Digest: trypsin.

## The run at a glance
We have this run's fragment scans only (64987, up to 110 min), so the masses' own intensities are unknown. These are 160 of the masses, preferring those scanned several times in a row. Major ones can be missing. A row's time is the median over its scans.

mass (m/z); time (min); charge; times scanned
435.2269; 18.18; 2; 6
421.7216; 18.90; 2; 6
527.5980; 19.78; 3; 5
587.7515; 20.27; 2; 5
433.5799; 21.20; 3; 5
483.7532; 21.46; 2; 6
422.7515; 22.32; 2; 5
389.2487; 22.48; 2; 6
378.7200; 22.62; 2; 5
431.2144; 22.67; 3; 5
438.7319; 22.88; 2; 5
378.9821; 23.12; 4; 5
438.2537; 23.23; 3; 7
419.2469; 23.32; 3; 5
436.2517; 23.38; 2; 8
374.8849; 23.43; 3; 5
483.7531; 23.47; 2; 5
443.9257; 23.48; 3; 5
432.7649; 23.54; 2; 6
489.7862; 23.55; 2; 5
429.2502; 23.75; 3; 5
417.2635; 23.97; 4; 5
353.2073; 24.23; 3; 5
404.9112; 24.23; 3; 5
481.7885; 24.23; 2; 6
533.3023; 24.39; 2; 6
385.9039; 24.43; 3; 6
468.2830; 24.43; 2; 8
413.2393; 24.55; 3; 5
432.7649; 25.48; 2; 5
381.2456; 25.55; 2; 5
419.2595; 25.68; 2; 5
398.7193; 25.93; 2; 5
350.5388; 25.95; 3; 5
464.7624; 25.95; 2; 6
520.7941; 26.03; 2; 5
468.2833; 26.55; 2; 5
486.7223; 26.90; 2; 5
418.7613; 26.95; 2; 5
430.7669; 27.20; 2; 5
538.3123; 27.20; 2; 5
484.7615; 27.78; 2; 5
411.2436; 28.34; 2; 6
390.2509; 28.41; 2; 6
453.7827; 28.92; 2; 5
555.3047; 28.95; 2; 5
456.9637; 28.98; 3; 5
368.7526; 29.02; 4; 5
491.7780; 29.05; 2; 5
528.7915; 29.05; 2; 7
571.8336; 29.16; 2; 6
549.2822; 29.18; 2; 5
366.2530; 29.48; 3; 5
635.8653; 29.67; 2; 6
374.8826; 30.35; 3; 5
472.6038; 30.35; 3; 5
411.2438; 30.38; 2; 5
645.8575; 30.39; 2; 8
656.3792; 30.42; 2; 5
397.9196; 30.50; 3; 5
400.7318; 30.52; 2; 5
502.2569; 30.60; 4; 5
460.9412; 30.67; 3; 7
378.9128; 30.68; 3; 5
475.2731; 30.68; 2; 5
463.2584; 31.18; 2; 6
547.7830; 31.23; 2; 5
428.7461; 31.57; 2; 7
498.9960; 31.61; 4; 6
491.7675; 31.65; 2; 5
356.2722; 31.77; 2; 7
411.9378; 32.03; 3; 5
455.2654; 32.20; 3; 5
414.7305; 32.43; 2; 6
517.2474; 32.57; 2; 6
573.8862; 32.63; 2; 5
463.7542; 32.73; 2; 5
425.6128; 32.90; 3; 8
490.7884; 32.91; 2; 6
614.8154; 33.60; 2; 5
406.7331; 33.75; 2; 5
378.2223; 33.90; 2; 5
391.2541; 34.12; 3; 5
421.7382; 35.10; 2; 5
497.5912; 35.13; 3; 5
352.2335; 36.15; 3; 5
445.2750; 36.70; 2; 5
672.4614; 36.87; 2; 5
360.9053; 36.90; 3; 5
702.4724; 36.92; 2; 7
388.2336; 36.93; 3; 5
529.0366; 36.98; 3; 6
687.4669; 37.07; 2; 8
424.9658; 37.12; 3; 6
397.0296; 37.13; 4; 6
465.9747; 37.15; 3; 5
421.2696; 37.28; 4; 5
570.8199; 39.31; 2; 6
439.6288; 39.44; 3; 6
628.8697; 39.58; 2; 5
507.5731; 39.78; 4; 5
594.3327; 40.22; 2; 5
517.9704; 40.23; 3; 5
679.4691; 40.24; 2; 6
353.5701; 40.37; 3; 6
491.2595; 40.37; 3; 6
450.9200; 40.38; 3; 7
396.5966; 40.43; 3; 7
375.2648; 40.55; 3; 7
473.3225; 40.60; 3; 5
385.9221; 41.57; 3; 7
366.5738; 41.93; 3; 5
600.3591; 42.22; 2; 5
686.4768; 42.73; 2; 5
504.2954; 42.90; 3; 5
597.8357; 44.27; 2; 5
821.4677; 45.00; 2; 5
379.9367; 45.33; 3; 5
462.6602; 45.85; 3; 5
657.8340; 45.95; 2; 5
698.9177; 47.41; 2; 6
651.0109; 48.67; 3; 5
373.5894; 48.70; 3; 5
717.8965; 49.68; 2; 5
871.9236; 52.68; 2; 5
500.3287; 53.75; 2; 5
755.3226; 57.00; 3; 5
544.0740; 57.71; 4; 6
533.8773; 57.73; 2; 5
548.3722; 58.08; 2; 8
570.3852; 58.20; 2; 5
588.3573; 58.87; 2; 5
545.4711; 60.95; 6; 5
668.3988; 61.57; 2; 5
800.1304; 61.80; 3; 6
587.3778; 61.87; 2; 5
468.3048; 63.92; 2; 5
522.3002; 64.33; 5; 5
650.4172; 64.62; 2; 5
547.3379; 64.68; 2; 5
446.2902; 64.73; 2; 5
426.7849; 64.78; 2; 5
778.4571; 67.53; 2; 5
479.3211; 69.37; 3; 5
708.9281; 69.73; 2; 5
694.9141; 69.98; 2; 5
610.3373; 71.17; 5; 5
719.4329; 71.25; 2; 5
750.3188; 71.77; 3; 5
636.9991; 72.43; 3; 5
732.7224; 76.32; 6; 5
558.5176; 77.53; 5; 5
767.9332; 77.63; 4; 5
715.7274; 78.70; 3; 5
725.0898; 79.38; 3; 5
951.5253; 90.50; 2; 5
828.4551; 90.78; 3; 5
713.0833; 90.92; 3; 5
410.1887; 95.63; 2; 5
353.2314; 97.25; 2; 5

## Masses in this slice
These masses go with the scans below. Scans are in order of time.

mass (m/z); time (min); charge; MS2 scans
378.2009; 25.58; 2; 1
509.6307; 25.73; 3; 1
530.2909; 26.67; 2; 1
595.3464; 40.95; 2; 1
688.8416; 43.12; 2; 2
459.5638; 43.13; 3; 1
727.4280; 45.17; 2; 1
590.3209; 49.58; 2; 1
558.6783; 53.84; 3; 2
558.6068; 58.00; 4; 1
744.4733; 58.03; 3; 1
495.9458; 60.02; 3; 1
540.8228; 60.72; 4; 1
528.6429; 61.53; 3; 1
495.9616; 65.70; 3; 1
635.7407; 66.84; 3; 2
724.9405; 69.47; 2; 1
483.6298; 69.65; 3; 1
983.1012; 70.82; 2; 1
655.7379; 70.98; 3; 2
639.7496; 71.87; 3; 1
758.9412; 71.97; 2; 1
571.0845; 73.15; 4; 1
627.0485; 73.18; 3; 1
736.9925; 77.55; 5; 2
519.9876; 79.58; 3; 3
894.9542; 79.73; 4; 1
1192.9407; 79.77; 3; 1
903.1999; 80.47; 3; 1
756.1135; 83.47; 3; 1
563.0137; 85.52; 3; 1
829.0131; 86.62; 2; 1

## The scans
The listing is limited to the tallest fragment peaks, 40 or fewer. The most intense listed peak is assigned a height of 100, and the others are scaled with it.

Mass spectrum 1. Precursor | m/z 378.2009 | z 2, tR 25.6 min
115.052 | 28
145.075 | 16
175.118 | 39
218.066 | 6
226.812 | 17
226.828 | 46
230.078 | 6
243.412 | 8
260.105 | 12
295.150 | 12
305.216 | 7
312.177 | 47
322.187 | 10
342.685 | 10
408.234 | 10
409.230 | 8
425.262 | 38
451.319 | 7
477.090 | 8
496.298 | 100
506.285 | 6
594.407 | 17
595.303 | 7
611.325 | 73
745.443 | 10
What each peak is: no ion series assigned
Hits: none found

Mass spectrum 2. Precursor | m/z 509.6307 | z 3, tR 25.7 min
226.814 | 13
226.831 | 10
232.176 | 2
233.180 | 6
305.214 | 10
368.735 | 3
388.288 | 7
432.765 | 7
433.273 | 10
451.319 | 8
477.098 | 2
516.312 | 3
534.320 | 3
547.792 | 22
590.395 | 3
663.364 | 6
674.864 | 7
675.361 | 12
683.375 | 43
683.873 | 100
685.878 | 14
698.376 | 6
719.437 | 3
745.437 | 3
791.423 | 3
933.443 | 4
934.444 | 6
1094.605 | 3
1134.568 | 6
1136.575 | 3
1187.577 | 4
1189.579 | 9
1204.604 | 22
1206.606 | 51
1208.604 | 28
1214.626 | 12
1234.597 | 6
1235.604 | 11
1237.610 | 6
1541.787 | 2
What each peak is: 451.319 is y1; 368.735 is y3++; 432.765 is y4++; 1094.605 is y6; 433.273 is b1; 534.320 is b2; 663.364 is b3; 791.423 is b4; 590.395 is y2-NH3; 719.437 is y3-NH3; 516.312 is b2-H2O; 305.214 is tag ion
Hits:
  (+304.21)-QTEQERK(+304.21) - 90%

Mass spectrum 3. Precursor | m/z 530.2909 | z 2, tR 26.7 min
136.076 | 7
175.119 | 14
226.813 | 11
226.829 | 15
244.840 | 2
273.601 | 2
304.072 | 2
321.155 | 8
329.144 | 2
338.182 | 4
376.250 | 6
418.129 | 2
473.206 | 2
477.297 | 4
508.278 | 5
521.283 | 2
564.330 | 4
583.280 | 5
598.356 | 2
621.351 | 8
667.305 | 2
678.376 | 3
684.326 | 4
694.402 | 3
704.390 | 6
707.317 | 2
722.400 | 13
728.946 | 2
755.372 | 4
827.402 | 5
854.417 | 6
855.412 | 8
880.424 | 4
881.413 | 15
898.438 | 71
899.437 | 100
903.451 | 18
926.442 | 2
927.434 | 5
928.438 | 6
What each peak is: 175.119 is y1; 338.182 is y2; 583.280 is y5; 684.326 is y6; 376.250 is b1; 477.297 is b2; 564.330 is b3; 621.351 is b4; 722.400 is b5; 321.155 is y2-NH3; 667.305 is y6-NH3; 704.390 is b5-H2O; 694.402 is a5; 521.283 is precursor-H2O++; 136.076 is Imm-Y
Hits:
  (+304.21)-ATSGTYR - 99%

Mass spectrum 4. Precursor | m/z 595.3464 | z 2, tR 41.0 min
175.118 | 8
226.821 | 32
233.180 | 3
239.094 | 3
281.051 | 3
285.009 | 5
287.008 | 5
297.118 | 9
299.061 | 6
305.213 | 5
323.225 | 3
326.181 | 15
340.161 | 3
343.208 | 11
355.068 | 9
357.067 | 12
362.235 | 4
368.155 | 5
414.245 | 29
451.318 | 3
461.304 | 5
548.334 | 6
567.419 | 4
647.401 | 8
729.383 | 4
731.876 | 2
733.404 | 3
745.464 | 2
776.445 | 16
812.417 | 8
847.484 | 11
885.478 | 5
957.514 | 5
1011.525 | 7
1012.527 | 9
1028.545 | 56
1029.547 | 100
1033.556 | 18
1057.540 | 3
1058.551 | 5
What each peak is: 175.118 is y1; 343.208 is y3; 414.245 is y4; 729.383 is y7; 362.235 is b1; 461.304 is b2; 548.334 is b3; 647.401 is b4; 776.445 is b5; 847.484 is b6; 326.181 is y3-NH3; 305.213 is tag ion
Hits:
  (+304.21)-GVSVEAPAR - 99%

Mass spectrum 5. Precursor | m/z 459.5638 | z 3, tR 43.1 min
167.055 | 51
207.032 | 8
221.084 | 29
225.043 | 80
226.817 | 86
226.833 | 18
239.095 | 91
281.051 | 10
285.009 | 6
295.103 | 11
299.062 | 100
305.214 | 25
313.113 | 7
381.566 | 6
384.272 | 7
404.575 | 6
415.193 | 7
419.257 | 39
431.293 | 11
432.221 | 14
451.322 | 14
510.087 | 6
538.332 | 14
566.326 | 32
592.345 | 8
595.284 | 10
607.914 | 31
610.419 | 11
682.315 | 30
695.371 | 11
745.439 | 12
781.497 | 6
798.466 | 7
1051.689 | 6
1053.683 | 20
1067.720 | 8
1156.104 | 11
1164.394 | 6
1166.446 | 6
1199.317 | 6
What each peak is: 432.221 is y3; 595.284 is y4; 682.315 is y5; 419.257 is b2; 566.326 is b3; 695.371 is b4; 415.193 is y3-NH3; 538.332 is a3; 305.214 is tag ion
Hits:
  (+304.21)-GGFESYQER - 99%

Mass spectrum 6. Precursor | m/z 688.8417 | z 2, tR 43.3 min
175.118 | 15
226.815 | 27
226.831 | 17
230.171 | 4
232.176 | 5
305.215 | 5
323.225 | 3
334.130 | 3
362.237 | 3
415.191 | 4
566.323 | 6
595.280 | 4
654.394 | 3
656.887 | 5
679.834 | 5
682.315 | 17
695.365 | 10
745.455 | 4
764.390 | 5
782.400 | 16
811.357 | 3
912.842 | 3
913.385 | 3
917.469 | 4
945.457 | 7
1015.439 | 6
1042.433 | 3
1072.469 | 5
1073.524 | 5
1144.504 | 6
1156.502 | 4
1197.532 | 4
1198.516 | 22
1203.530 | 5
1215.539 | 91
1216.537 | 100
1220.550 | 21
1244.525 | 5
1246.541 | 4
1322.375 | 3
Same neutral mass as scan 5, in a different charge state and at about the same time. Shared peaks include scan 5's b3, b4, y4 and y5.
What each peak is: 175.118 is y1; 595.280 is y4; 682.315 is y5; 811.357 is y6; 1015.439 is y8; 362.237 is b1; 566.323 is b3; 695.365 is b4; 782.400 is b5; 945.457 is b6; 1073.524 is b7; 415.191 is y3-NH3; 764.390 is b5-H2O; 917.469 is a6; 679.834 is precursor-H2O++; 305.215 is tag ion
Hits:
  (+304.21)-GGFESYQER - 99%

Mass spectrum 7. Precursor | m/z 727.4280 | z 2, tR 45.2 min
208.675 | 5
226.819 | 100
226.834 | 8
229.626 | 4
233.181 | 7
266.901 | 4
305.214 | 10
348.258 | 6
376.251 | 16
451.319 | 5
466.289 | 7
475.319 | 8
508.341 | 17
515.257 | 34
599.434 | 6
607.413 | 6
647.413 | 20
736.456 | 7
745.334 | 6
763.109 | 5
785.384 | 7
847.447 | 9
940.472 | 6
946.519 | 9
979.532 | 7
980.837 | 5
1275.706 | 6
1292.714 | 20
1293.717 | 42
What each peak is: 451.319 is y1; 508.341 is y2; 607.413 is y3; 736.456 is y4; 979.532 is y6; 376.251 is b1; 475.319 is b2; 847.447 is b5; 946.519 is b6; 348.258 is a1; 305.214 is tag ion
Hits:
  (+304.21)-AVNEEVGK(+304.21) - 99%

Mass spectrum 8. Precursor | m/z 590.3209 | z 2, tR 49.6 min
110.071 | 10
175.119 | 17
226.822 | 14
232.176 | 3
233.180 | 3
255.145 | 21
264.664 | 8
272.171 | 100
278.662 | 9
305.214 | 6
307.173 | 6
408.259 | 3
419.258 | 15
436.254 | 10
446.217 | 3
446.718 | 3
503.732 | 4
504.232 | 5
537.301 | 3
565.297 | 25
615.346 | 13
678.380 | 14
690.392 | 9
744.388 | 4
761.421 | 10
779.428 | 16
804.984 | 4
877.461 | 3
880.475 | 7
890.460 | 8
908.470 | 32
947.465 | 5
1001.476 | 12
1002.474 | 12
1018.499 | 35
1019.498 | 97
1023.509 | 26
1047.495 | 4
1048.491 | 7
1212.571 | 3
What each peak is: 175.119 is y1; 272.171 is y2; 615.346 is y5; 744.388 is y6; 436.254 is b1; 565.297 is b2; 678.380 is b3; 779.428 is b4; 908.470 is b5; 255.145 is y2-NH3; 761.421 is b4-H2O; 890.460 is b5-H2O; 408.259 is a1; 537.301 is a2; 880.475 is a5; 305.214 is tag ion
Hits:
  (+304.21)-MEITEPR - 99%

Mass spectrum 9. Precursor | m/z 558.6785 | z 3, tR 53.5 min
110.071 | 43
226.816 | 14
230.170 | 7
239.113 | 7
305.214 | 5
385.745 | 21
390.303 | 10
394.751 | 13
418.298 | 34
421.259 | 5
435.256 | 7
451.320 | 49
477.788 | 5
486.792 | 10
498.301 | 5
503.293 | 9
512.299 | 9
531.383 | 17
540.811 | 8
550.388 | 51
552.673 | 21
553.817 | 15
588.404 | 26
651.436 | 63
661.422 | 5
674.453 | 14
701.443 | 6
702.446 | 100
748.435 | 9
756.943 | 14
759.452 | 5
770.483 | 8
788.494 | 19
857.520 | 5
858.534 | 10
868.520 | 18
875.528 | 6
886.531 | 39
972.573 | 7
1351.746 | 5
What each peak is: 451.320 is y1; 550.388 is y2; 651.436 is y3; 788.494 is y4; 394.751 is y4++; 875.528 is y5; 972.573 is y6; 486.792 is y6++; 418.298 is b1; 531.383 is b2; 588.404 is b3; 702.446 is b4; 886.531 is b6; 512.299 is b7++; 770.483 is y4-H2O; 385.745 is y4-H2O++; 857.520 is y5-H2O; 477.788 is y6-H2O++; 868.520 is b6-H2O; 503.293 is b7-H2O++; 553.817 is b8-H2O++; 390.303 is a1; 674.453 is a4; 858.534 is a6; 552.673 is precursor-H2O+++; 239.113 is HT internal; 110.071 is Imm-H; 305.214 is tag ion
Hits:
  (+304.21)-ILGNPSHTVK(+304.21) - 99%

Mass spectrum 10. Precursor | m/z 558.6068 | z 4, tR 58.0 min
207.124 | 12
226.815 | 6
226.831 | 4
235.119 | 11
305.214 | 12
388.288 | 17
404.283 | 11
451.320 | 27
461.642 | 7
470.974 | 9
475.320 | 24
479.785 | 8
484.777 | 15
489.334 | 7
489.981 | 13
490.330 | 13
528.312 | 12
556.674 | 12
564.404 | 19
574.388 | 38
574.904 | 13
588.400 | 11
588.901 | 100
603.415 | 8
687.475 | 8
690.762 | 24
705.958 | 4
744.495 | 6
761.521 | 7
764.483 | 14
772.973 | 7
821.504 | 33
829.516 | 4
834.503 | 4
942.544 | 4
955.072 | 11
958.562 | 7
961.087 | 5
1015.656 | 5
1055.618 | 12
What each peak is: 451.320 is y1; 564.404 is y2; 764.483 is y4; 821.504 is y5; 958.562 is y6; 479.785 is y6++; 1055.618 is y7; 528.312 is y7++; 772.973 is y9++; 829.516 is y10++; 404.283 is b1; 475.320 is b2; 574.388 is b3; 687.475 is b4; 744.495 is b5; 588.901 is b6++; 705.958 is b8++; 470.974 is b8+++; 489.981 is b9+++; 834.503 is b11++; 556.674 is b11+++; 207.124 is PH-CO internal; 235.119 is PH internal; 490.330 is GK(+304.21) internal; 603.415 is IGK(+304.21) internal; 305.214 is tag ion
Hits:
  (+304.21)-VAVIGK(+304.21)PHGAELK(+304.21) - 99%

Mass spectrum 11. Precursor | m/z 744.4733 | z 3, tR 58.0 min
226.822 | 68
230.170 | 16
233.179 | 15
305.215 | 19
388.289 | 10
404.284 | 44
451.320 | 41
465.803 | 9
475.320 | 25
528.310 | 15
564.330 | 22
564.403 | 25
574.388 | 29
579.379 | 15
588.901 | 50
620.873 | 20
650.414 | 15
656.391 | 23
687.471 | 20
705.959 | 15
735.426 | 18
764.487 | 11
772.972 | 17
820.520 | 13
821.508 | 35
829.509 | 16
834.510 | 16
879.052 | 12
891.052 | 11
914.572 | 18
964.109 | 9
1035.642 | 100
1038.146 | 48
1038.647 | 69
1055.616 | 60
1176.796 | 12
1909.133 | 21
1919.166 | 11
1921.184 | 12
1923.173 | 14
Same neutral mass as scan 10, at another charge and at about the same time. Shared peaks include that scan's y1, y2, y4, y5, y7, y7++, y9++ and y10++.
What each peak is: 451.320 is y1; 564.403 is y2; 764.487 is y4; 821.508 is y5; 1055.616 is y7; 528.310 is y7++; 772.972 is y9++; 829.509 is y10++; 879.052 is y11++; 914.572 is y12++; 404.284 is b1; 475.320 is b2; 574.388 is b3; 687.471 is b4; 1176.796 is b6; 588.901 is b6++; 705.959 is b8++; 834.510 is b11++; 891.052 is b12++; 820.520 is y10-H2O++; 305.215 is tag ion
Hits:
  (+304.21)-VAVIGK(+304.21)PHGAELK(+304.21) - 99%

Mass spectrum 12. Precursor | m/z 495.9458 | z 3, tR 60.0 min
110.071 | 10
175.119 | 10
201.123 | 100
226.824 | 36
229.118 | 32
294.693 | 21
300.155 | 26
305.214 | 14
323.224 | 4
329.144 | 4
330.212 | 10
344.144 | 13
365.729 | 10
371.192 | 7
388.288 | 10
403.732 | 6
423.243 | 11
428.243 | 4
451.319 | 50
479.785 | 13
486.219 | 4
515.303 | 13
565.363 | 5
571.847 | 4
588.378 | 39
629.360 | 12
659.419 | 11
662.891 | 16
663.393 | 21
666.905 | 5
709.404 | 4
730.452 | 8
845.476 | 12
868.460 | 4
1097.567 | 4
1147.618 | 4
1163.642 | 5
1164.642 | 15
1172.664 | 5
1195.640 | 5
What each peak is: 451.319 is y1; 588.378 is y2; 294.693 is y2++; 659.419 is y3; 330.212 is y3++; 730.452 is y4; 365.729 is y4++; 845.476 is y5; 423.243 is y5++; 479.785 is y6++; 515.303 is y7++; 571.847 is y8++; 629.360 is y9++; 229.118 is b2; 344.144 is b3; 201.123 is a2; 300.155 is DLA internal; 371.192 is ALDA internal; 110.071 is Imm-H; 305.214 is tag ion
Hits:
  DIDLALDAAHK(+304.21) - 99%

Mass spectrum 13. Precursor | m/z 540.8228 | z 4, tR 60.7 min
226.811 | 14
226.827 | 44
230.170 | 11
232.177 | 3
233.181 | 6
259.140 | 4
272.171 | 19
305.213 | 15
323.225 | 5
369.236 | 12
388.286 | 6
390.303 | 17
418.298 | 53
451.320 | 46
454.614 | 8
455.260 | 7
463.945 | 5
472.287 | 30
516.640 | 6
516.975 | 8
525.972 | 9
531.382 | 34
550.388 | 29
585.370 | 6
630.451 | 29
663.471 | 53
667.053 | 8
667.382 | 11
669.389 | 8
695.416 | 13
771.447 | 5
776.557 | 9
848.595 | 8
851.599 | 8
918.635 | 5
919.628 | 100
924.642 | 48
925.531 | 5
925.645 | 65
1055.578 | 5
What each peak is: 472.287 is y4; 585.370 is y5; 771.447 is y6; 1055.578 is y8; 369.236 is b4+++; 695.416 is b6++; 463.945 is b6+++; 525.972 is b7+++; 259.140 is y2-NH3; 455.260 is y4-NH3; 305.213 is tag ion
Hits:
  (+304.21)-K(+304.21)RPDFHWIPVTR - 90%

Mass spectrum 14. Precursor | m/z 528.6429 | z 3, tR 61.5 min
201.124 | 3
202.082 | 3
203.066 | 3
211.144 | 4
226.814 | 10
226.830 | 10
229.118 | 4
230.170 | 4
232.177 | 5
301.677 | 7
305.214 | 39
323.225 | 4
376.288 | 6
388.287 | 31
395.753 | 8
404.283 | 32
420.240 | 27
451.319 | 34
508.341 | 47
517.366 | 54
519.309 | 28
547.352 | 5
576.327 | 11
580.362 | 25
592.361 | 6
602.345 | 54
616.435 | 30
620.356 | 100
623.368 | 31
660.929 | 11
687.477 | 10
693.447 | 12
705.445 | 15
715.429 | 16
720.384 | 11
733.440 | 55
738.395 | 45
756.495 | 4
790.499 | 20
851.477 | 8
What each peak is: 451.319 is y1; 508.341 is y2; 623.368 is y3; 738.395 is y4; 851.477 is y5; 420.240 is b1; 519.309 is b2; 620.356 is b3; 733.440 is b4; 720.384 is y4-H2O; 602.345 is b3-H2O; 715.429 is b4-H2O; 592.361 is a3; 705.445 is a4; 201.124 is VT internal; 229.118 is ID internal; 305.214 is tag ion
Hits:
  (+304.21)-DVTIIDDGK(+304.21) - 99%

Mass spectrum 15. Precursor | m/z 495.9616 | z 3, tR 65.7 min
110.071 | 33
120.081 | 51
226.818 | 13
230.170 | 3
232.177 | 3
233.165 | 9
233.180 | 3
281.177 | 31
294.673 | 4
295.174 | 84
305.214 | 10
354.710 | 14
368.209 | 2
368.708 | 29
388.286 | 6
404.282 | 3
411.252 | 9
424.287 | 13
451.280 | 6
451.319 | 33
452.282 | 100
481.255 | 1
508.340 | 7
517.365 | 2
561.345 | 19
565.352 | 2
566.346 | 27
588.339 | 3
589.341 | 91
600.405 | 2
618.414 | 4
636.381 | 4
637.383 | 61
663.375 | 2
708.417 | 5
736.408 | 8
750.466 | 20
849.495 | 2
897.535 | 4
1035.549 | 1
What each peak is: 451.319 is y1; 566.346 is y2; 637.383 is y3; 750.466 is y4; 897.535 is y5; 452.282 is b1; 589.341 is b2; 295.174 is b2++; 736.408 is b3; 368.708 is b3++; 849.495 is b4; 1035.549 is b6; 424.287 is a1; 561.345 is a2; 708.417 is a3; 110.071 is Imm-H; 120.081 is Imm-F; 305.214 is tag ion
Hits:
  (+304.21)-FHFIADK(+304.21) - 99%

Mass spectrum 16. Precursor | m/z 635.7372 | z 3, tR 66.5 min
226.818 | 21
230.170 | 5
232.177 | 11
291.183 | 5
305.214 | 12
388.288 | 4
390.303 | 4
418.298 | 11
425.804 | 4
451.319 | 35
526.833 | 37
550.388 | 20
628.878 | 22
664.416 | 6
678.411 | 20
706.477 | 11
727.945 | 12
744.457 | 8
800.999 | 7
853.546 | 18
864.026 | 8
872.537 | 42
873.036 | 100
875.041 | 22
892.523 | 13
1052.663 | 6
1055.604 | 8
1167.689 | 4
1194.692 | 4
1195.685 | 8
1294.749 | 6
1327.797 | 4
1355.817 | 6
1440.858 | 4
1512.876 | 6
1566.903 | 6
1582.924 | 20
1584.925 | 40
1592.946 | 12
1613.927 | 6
What each peak is: 451.319 is y1; 550.388 is y2; 706.477 is y4; 853.546 is y5; 1055.604 is y7; 744.457 is y8++; 418.298 is b1; 425.804 is b2++; 1052.663 is b4; 526.833 is b4++; 628.878 is b6++; 1355.817 is b7; 678.411 is b7++; 727.945 is b8++; 390.303 is a1; 305.214 is tag ion
Hits:
  (+304.21)-LK(+304.21)SDFGVVK(+304.21) - 99%

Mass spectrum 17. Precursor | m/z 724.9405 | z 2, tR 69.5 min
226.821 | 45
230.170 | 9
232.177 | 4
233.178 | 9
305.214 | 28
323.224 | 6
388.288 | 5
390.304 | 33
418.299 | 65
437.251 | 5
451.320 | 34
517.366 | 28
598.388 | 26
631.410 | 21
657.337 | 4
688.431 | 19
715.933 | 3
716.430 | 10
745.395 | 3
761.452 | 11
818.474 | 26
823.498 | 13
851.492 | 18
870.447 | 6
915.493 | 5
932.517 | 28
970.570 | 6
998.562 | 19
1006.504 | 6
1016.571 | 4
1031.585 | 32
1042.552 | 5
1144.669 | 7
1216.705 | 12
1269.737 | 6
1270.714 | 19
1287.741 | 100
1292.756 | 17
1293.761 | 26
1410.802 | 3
What each peak is: 451.320 is y1; 598.388 is y2; 761.452 is y3; 818.474 is y4; 932.517 is y5; 1031.585 is y6; 418.299 is b1; 517.366 is b2; 631.410 is b3; 688.431 is b4; 851.492 is b5; 998.562 is b6; 915.493 is y5-NH3; 390.304 is a1; 823.498 is a5; 970.570 is a6; 715.933 is precursor-H2O++; 716.430 is precursor-NH3++; 305.214 is tag ion
Hits:
  (+304.21)-IVNGYFK(+304.21) - 99%

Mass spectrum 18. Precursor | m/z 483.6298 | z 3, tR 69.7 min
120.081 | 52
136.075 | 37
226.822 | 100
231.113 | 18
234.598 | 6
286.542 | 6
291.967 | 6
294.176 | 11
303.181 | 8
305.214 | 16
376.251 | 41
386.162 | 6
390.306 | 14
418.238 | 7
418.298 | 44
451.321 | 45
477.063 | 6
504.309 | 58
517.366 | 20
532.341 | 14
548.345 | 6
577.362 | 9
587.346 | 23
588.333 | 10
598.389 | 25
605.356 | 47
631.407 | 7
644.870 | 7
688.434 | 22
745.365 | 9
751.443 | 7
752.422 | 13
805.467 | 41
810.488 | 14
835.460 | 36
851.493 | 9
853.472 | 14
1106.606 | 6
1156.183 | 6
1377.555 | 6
The same neutral mass as scan 17, in a different charge state and at about the same time. The peaks in common include that scan's b1, b2, b3, b4, b5, y1 and y2.
What each peak is: 451.321 is y1; 598.389 is y2; 418.298 is b1; 517.366 is b2; 631.407 is b3; 688.434 is b4; 851.493 is b5; 390.306 is a1; 120.081 is Imm-F; 136.075 is Imm-Y; 305.214 is tag ion
Hits:
  (+304.21)-IVNGYFK(+304.21) - 98%

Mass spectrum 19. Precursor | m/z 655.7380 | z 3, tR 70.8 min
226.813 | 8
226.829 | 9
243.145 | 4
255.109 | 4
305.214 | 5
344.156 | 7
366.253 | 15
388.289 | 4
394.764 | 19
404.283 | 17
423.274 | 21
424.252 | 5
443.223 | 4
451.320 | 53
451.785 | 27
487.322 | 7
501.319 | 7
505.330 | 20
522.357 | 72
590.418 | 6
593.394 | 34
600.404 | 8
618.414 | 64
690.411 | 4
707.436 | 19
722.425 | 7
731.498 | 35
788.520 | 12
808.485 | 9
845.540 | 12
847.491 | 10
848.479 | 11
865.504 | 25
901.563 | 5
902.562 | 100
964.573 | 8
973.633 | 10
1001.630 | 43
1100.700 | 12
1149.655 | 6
What each peak is: 451.320 is y1; 522.357 is y2; 593.394 is y3; 707.436 is y4; 808.485 is y5; 865.504 is y6; 964.573 is y7; 404.283 is b1; 505.330 is b2; 618.414 is b3; 731.498 is b4; 788.520 is b5; 845.540 is b6; 902.562 is b7; 1001.630 is b8; 1100.700 is b9; 690.411 is y4-NH3; 847.491 is y6-H2O; 848.479 is y6-NH3; 424.252 is y6-H2O++; 722.425 is y13-NH3++; 487.322 is b2-H2O; 600.404 is b3-H2O; 590.418 is a3; 973.633 is a8; 344.156 is GTNA internal; 305.214 is tag ion
Hits:
  (+304.21)-VTIIGGGVVGTNAAK(+304.21) - 99%

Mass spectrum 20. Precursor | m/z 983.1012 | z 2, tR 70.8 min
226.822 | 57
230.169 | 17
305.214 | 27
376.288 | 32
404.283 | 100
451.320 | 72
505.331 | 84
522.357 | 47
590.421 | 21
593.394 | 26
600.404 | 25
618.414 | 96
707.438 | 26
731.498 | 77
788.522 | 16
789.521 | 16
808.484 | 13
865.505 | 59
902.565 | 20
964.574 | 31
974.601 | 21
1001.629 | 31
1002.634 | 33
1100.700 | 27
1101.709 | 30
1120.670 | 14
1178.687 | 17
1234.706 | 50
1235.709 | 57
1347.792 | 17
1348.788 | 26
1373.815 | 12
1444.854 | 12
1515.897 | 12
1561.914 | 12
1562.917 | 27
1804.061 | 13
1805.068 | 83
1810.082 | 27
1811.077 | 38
The same neutral mass as scan 19, at another charge and at about the same time. Recurring here: that scan's b9, y1, y2, y3, y4, y5, y6 and y7.
What each peak is: 451.320 is y1; 522.357 is y2; 593.394 is y3; 707.438 is y4; 808.484 is y5; 865.505 is y6; 964.574 is y7; 1120.670 is y9; 1234.706 is y11; 1347.792 is y12; 1561.914 is y14; 404.283 is b1; 505.331 is b2; 618.414 is b3; 731.498 is b4; 788.522 is b5; 902.565 is b7; 1001.629 is b8; 1100.700 is b9; 600.404 is b3-H2O; 376.288 is a1; 590.421 is a3; 305.214 is tag ion; 789.521 is b5 M+1; 1002.634 is b8 M+1; 1101.709 is b9 M+1; 1235.709 is y11 M+1; 1348.788 is y12 M+1
Hits:
  (+304.21)-VTIIGGGVVGTNAAK(+304.21) - 99%

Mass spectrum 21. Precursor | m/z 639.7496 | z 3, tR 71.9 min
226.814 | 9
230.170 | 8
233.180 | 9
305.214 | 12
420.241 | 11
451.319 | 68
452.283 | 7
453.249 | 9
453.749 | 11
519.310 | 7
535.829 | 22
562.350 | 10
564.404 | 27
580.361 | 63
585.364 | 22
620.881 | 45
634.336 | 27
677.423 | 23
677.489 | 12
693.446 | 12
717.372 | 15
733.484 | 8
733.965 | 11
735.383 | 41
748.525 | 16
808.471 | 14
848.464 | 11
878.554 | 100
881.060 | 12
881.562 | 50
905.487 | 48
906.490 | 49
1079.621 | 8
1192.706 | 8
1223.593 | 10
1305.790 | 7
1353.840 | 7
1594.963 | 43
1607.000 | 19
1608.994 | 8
What each peak is: 451.319 is y1; 564.404 is y2; 677.489 is y3; 748.525 is y4; 733.484 is y8++; 452.283 is b1; 535.829 is b4++; 585.364 is b5++; 620.881 is b6++; 1353.840 is b7; 677.423 is b7++; 733.965 is b8++; 305.214 is tag ion
Hits:
  (+304.21)-FK(+304.21)GEVAILK(+304.21) - 99%
Further peaks fit a co-eluting peptide: (+304.21)-DVDTLGMADIEK(+304.21)/3 at m/z 639.02, with 519.310 is b2; 580.361 is y2; 634.336 is b3; 693.446 is y3; 735.383 is b4; 808.471 is y4; 848.464 is b5; 905.487 is b6

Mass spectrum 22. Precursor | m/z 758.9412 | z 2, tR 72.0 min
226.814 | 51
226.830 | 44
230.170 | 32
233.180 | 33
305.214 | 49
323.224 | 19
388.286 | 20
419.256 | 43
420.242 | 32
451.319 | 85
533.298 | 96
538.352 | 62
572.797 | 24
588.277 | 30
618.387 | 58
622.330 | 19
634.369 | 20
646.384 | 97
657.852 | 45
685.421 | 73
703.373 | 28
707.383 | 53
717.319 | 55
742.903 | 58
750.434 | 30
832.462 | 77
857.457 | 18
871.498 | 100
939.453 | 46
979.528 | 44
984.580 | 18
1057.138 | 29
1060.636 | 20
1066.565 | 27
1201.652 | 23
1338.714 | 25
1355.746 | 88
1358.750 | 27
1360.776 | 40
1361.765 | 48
What each peak is: 451.319 is y1; 538.352 is y2; 685.421 is y3; 871.498 is y4; 984.580 is y5; 419.256 is b1; 533.298 is b2; 646.384 is b3; 832.462 is b4; 979.528 is b5; 1066.565 is b6; 618.387 is a3; 750.434 is precursor-NH3++; 305.214 is tag ion
Hits:
  (+304.21)-NNIWFSK(+304.21) - 99%

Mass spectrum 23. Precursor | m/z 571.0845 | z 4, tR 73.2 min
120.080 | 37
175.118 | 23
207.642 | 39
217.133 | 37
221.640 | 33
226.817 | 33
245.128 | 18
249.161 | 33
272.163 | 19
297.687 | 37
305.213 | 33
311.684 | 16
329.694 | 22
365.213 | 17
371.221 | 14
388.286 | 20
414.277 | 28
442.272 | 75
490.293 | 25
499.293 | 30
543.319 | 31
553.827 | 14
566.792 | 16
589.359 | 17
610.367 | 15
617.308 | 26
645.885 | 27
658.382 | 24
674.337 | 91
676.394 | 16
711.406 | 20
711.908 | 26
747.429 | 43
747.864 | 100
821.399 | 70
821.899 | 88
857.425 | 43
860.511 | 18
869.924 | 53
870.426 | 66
What each peak is: 175.118 is y1; 674.337 is y6; 553.827 is y7++; 610.367 is y8++; 645.885 is y9++; 711.406 is y10++; 490.293 is b2; 589.359 is b3; 676.394 is b4; 747.429 is b5; 860.511 is b6; 658.382 is b4-H2O; 305.213 is tag ion; 711.908 is y10++ M+1
Hits:
  (+304.21)-QGVSALMALK(+304.21)PETATR - 99%

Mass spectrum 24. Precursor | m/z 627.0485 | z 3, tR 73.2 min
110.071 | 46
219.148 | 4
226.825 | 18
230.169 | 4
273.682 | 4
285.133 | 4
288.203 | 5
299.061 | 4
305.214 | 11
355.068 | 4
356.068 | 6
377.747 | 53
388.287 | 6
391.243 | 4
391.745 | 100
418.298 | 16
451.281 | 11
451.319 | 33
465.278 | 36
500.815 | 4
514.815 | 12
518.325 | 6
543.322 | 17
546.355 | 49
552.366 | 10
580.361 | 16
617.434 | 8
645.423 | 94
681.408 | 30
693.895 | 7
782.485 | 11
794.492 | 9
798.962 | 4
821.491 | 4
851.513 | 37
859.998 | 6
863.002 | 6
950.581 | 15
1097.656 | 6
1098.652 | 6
What each peak is: 451.319 is y1; 580.361 is y2; 681.408 is y3; 794.492 is y4; 851.513 is y5; 950.581 is y6; 1097.656 is y7; 418.298 is b1; 546.355 is b2; 645.423 is b3; 782.485 is b4; 391.745 is b4++; 465.278 is b5++; 514.815 is b6++; 543.322 is b7++; 617.434 is a3; 285.133 is HF internal; 110.071 is Imm-H; 305.214 is tag ion; 1098.652 is y7 M+1
Hits:
  (+304.21)-IQVHFVGLTEK(+304.21) - 99%

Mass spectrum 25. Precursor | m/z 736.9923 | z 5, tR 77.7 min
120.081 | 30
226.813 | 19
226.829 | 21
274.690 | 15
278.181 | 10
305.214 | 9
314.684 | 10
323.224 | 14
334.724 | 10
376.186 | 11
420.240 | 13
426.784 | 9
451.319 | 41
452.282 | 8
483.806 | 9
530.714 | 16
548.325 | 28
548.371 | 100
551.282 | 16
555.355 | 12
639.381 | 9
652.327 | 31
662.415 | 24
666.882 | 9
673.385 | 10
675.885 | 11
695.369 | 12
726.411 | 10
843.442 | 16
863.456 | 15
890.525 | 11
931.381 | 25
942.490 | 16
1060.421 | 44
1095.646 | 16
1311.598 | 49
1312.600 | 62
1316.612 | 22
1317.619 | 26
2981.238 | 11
What each peak is: no ion series assigned
Hits: unassigned

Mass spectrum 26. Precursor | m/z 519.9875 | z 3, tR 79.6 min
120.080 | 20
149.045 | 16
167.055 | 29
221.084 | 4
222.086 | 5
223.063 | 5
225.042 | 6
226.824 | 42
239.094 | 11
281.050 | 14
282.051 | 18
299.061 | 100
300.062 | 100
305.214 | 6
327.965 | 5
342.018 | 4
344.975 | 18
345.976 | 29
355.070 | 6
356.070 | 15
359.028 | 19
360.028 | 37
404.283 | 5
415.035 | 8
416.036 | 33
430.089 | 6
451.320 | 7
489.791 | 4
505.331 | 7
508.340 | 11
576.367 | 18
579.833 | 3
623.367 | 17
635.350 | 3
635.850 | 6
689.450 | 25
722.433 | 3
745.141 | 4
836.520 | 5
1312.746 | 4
What each peak is: 451.320 is y1; 508.340 is y2; 623.367 is y3; 722.433 is y4; 404.283 is b1; 505.331 is b2; 576.367 is b3; 689.450 is b4; 836.520 is b5; 120.080 is Imm-F; 305.214 is tag ion
Hits:
  (+304.21)-VTALFVDGK(+304.21) - 99%

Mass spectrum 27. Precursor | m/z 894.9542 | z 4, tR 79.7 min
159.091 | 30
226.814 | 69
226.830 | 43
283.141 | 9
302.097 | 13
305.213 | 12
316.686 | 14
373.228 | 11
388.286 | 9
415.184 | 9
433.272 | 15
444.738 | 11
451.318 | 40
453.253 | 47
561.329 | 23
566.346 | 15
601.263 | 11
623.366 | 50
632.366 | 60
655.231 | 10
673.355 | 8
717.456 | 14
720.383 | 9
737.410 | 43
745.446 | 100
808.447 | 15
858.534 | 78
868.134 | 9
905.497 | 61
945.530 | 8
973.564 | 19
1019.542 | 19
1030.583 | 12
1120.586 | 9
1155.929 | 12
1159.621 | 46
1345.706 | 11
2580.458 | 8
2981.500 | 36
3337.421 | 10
What each peak is: 451.318 is y1; 566.346 is y2; 623.366 is y3; 737.410 is y4; 808.447 is y5; 905.497 is y6; 453.253 is y6++; 1019.542 is y7; 1120.586 is y8; 433.272 is b1; 561.329 is b2; 632.366 is b3; 745.446 is b4; 858.534 is b5; 973.564 is b6; 1030.583 is b7; 1159.621 is b8; 1345.706 is b9; 720.383 is y4-NH3; 444.738 is y6-NH3++; 717.456 is a4; 283.141 is NPA internal; 302.097 is N(+0.98)GE internal; 415.184 is IN(+0.98)GE internal; 159.091 is Imm-W; 305.213 is tag ion
Hits:
  (+304.21)-QQALIN(+0.98)GEWLDANNGEAIDVTNPANGDK(+304.21) - 99%

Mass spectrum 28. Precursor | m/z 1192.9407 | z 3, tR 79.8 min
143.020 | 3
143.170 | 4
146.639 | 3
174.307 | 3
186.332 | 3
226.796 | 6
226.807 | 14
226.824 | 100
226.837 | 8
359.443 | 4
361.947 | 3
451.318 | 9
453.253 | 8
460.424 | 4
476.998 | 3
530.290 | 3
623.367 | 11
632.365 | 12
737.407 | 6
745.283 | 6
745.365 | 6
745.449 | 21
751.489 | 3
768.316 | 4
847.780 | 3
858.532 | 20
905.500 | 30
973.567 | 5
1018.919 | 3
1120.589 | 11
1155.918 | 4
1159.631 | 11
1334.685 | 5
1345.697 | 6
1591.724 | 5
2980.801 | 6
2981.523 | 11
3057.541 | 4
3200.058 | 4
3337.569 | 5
Same neutral mass as scan 27, in a different charge state and at about the same time. Recurring here: that scan's b8, b9, y1, y3, y4, y6, y6++ and y8.
What each peak is: 451.318 is y1; 623.367 is y3; 737.407 is y4; 905.500 is y6; 453.253 is y6++; 1120.589 is y8; 1334.685 is y10; 632.365 is b3; 745.449 is b4; 858.532 is b5; 973.567 is b6; 1159.631 is b8; 1345.697 is b9
Hits:
  (+304.21)-QQALIN(+0.98)GEWLDANNGEAIDVTNPANGDK(+304.21) - 90%

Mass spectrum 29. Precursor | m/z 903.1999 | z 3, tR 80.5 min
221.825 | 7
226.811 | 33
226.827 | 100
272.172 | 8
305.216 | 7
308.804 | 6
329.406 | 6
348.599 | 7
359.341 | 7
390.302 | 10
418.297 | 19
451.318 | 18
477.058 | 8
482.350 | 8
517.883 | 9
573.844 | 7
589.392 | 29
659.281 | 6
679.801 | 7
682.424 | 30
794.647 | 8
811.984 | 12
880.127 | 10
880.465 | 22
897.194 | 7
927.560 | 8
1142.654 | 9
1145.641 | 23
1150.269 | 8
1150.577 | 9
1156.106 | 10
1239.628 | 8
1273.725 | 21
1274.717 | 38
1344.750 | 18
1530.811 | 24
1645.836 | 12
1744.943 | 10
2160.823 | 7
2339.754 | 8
What each peak is: 272.172 is y2; 927.560 is y9; 1142.654 is y12; 1344.750 is y14; 1530.811 is y16; 1645.836 is y17; 1145.641 is y20++; 418.297 is b1; 482.350 is b3++; 589.392 is b5++; 682.424 is b7++; 811.984 is b10++; 390.302 is a1; 897.194 is precursor-H2O+++; 305.216 is tag ion
Hits:
  (+304.21)-ILK(+304.21)VDADTTGASAVSTLALPR - 90%

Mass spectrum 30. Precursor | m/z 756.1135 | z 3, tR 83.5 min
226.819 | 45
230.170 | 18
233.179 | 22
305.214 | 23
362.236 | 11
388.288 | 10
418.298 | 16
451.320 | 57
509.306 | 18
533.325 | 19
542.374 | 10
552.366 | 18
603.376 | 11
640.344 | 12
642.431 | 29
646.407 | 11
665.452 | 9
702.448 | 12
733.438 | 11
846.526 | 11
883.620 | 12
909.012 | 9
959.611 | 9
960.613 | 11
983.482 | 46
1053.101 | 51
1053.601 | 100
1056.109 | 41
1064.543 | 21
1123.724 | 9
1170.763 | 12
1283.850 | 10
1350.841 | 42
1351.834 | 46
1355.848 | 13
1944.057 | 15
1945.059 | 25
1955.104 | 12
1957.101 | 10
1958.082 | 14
What each peak is: 451.320 is y1; 883.620 is y2; 542.374 is y4++; 1170.763 is y5; 1283.850 is y6; 642.431 is y6++; 362.236 is b1; 509.306 is b2; 640.344 is b3; 983.482 is b6; 305.214 is tag ion
Hits:
  (+304.21)-GFMDLDISSLK(+304.21)K(+304.21) - 99%

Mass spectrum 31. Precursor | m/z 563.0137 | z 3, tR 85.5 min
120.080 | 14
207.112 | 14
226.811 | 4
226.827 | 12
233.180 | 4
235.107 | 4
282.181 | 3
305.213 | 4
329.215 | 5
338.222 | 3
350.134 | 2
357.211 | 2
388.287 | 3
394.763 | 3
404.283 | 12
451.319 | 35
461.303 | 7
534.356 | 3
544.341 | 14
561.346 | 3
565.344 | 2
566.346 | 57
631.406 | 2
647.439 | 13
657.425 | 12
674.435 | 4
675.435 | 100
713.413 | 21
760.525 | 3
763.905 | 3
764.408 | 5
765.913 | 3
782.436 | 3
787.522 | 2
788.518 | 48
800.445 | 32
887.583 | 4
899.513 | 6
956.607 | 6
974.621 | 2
What each peak is: 451.319 is y1; 566.346 is y2; 713.413 is y3; 357.211 is y3++; 800.445 is y4; 899.513 is y5; 404.283 is b1; 461.303 is b2; 675.435 is b4; 788.518 is b5; 887.583 is b6; 974.621 is b7; 782.436 is y4-H2O; 544.341 is b3-H2O; 657.425 is b4-H2O; 956.607 is b7-H2O; 534.356 is a3; 647.439 is a4; 760.525 is a5; 207.112 is SF-CO internal; 235.107 is SF internal; 350.134 is SFD internal; 120.080 is Imm-F; 305.213 is tag ion
Hits:
  (+304.21)-VGTILVSFDK(+304.21) - 99%

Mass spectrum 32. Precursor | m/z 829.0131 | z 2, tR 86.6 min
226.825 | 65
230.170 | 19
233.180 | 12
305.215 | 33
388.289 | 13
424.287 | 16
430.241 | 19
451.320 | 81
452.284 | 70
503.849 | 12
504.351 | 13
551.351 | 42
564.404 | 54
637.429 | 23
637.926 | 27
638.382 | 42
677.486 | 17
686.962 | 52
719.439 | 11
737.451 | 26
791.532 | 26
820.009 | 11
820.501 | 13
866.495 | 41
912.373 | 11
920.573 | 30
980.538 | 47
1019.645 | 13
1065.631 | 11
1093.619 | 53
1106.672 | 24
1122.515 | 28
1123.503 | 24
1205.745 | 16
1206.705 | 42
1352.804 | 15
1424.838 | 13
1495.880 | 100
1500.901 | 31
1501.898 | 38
What each peak is: 451.320 is y1; 564.404 is y2; 677.486 is y3; 791.532 is y4; 920.573 is y5; 1019.645 is y6; 1106.672 is y7; 1205.745 is y8; 452.284 is b1; 551.351 is b2; 638.382 is b3; 737.451 is b4; 866.495 is b5; 980.538 is b6; 1093.619 is b7; 1206.705 is b8; 719.439 is b4-H2O; 424.287 is a1; 1065.631 is a7; 820.009 is precursor-H2O++; 820.501 is precursor-NH3++; 305.215 is tag ion
Hits:
  (+304.21)-FVSVENLLK(+304.21) - 99%

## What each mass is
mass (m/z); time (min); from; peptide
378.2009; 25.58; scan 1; not assigned
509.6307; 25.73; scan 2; (+304.21)-QTEQERK(+304.21)
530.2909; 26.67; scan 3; (+304.21)-ATSGTYR
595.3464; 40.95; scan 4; (+304.21)-GVSVEAPAR
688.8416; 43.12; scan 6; (+304.21)-GGFESYQER
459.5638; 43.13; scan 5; (+304.21)-GGFESYQER
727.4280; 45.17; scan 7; (+304.21)-AVNEEVGK(+304.21)
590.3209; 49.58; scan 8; (+304.21)-MEITEPR
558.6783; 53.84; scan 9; (+304.21)-ILGNPSHTVK(+304.21)
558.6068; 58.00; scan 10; (+304.21)-VAVIGK(+304.21)PHGAELK(+304.21)
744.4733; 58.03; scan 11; (+304.21)-VAVIGK(+304.21)PHGAELK(+304.21)
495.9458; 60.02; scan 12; DIDLALDAAHK(+304.21)
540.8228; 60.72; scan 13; (+304.21)-K(+304.21)RPDFHWIPVTR
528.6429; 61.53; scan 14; (+304.21)-DVTIIDDGK(+304.21)
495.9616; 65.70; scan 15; (+304.21)-FHFIADK(+304.21)
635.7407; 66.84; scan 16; (+304.21)-LK(+304.21)SDFGVVK(+304.21)
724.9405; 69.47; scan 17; (+304.21)-IVNGYFK(+304.21)
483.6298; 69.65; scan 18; (+304.21)-IVNGYFK(+304.21)
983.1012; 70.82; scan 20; (+304.21)-VTIIGGGVVGTNAAK(+304.21)
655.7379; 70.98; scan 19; (+304.21)-VTIIGGGVVGTNAAK(+304.21)
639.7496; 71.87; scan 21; (+304.21)-FK(+304.21)GEVAILK(+304.21)
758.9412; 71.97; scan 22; (+304.21)-NNIWFSK(+304.21)
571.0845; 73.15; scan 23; (+304.21)-QGVSALMALK(+304.21)PETATR
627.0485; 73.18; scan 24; (+304.21)-IQVHFVGLTEK(+304.21)
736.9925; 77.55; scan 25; not assigned
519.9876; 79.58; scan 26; (+304.21)-VTALFVDGK(+304.21)
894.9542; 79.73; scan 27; (+304.21)-QQALIN(+0.98)GEWLDANNGEAIDVTNPANGDK(+304.21)
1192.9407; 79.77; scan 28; (+304.21)-QQALIN(+0.98)GEWLDANNGEAIDVTNPANGDK(+304.21)
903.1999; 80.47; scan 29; (+304.21)-ILK(+304.21)VDADTTGASAVSTLALPR
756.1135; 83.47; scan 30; (+304.21)-GFMDLDISSLK(+304.21)K(+304.21)
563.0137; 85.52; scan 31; (+304.21)-VGTILVSFDK(+304.21)
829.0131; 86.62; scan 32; (+304.21)-FVSVENLLK(+304.21)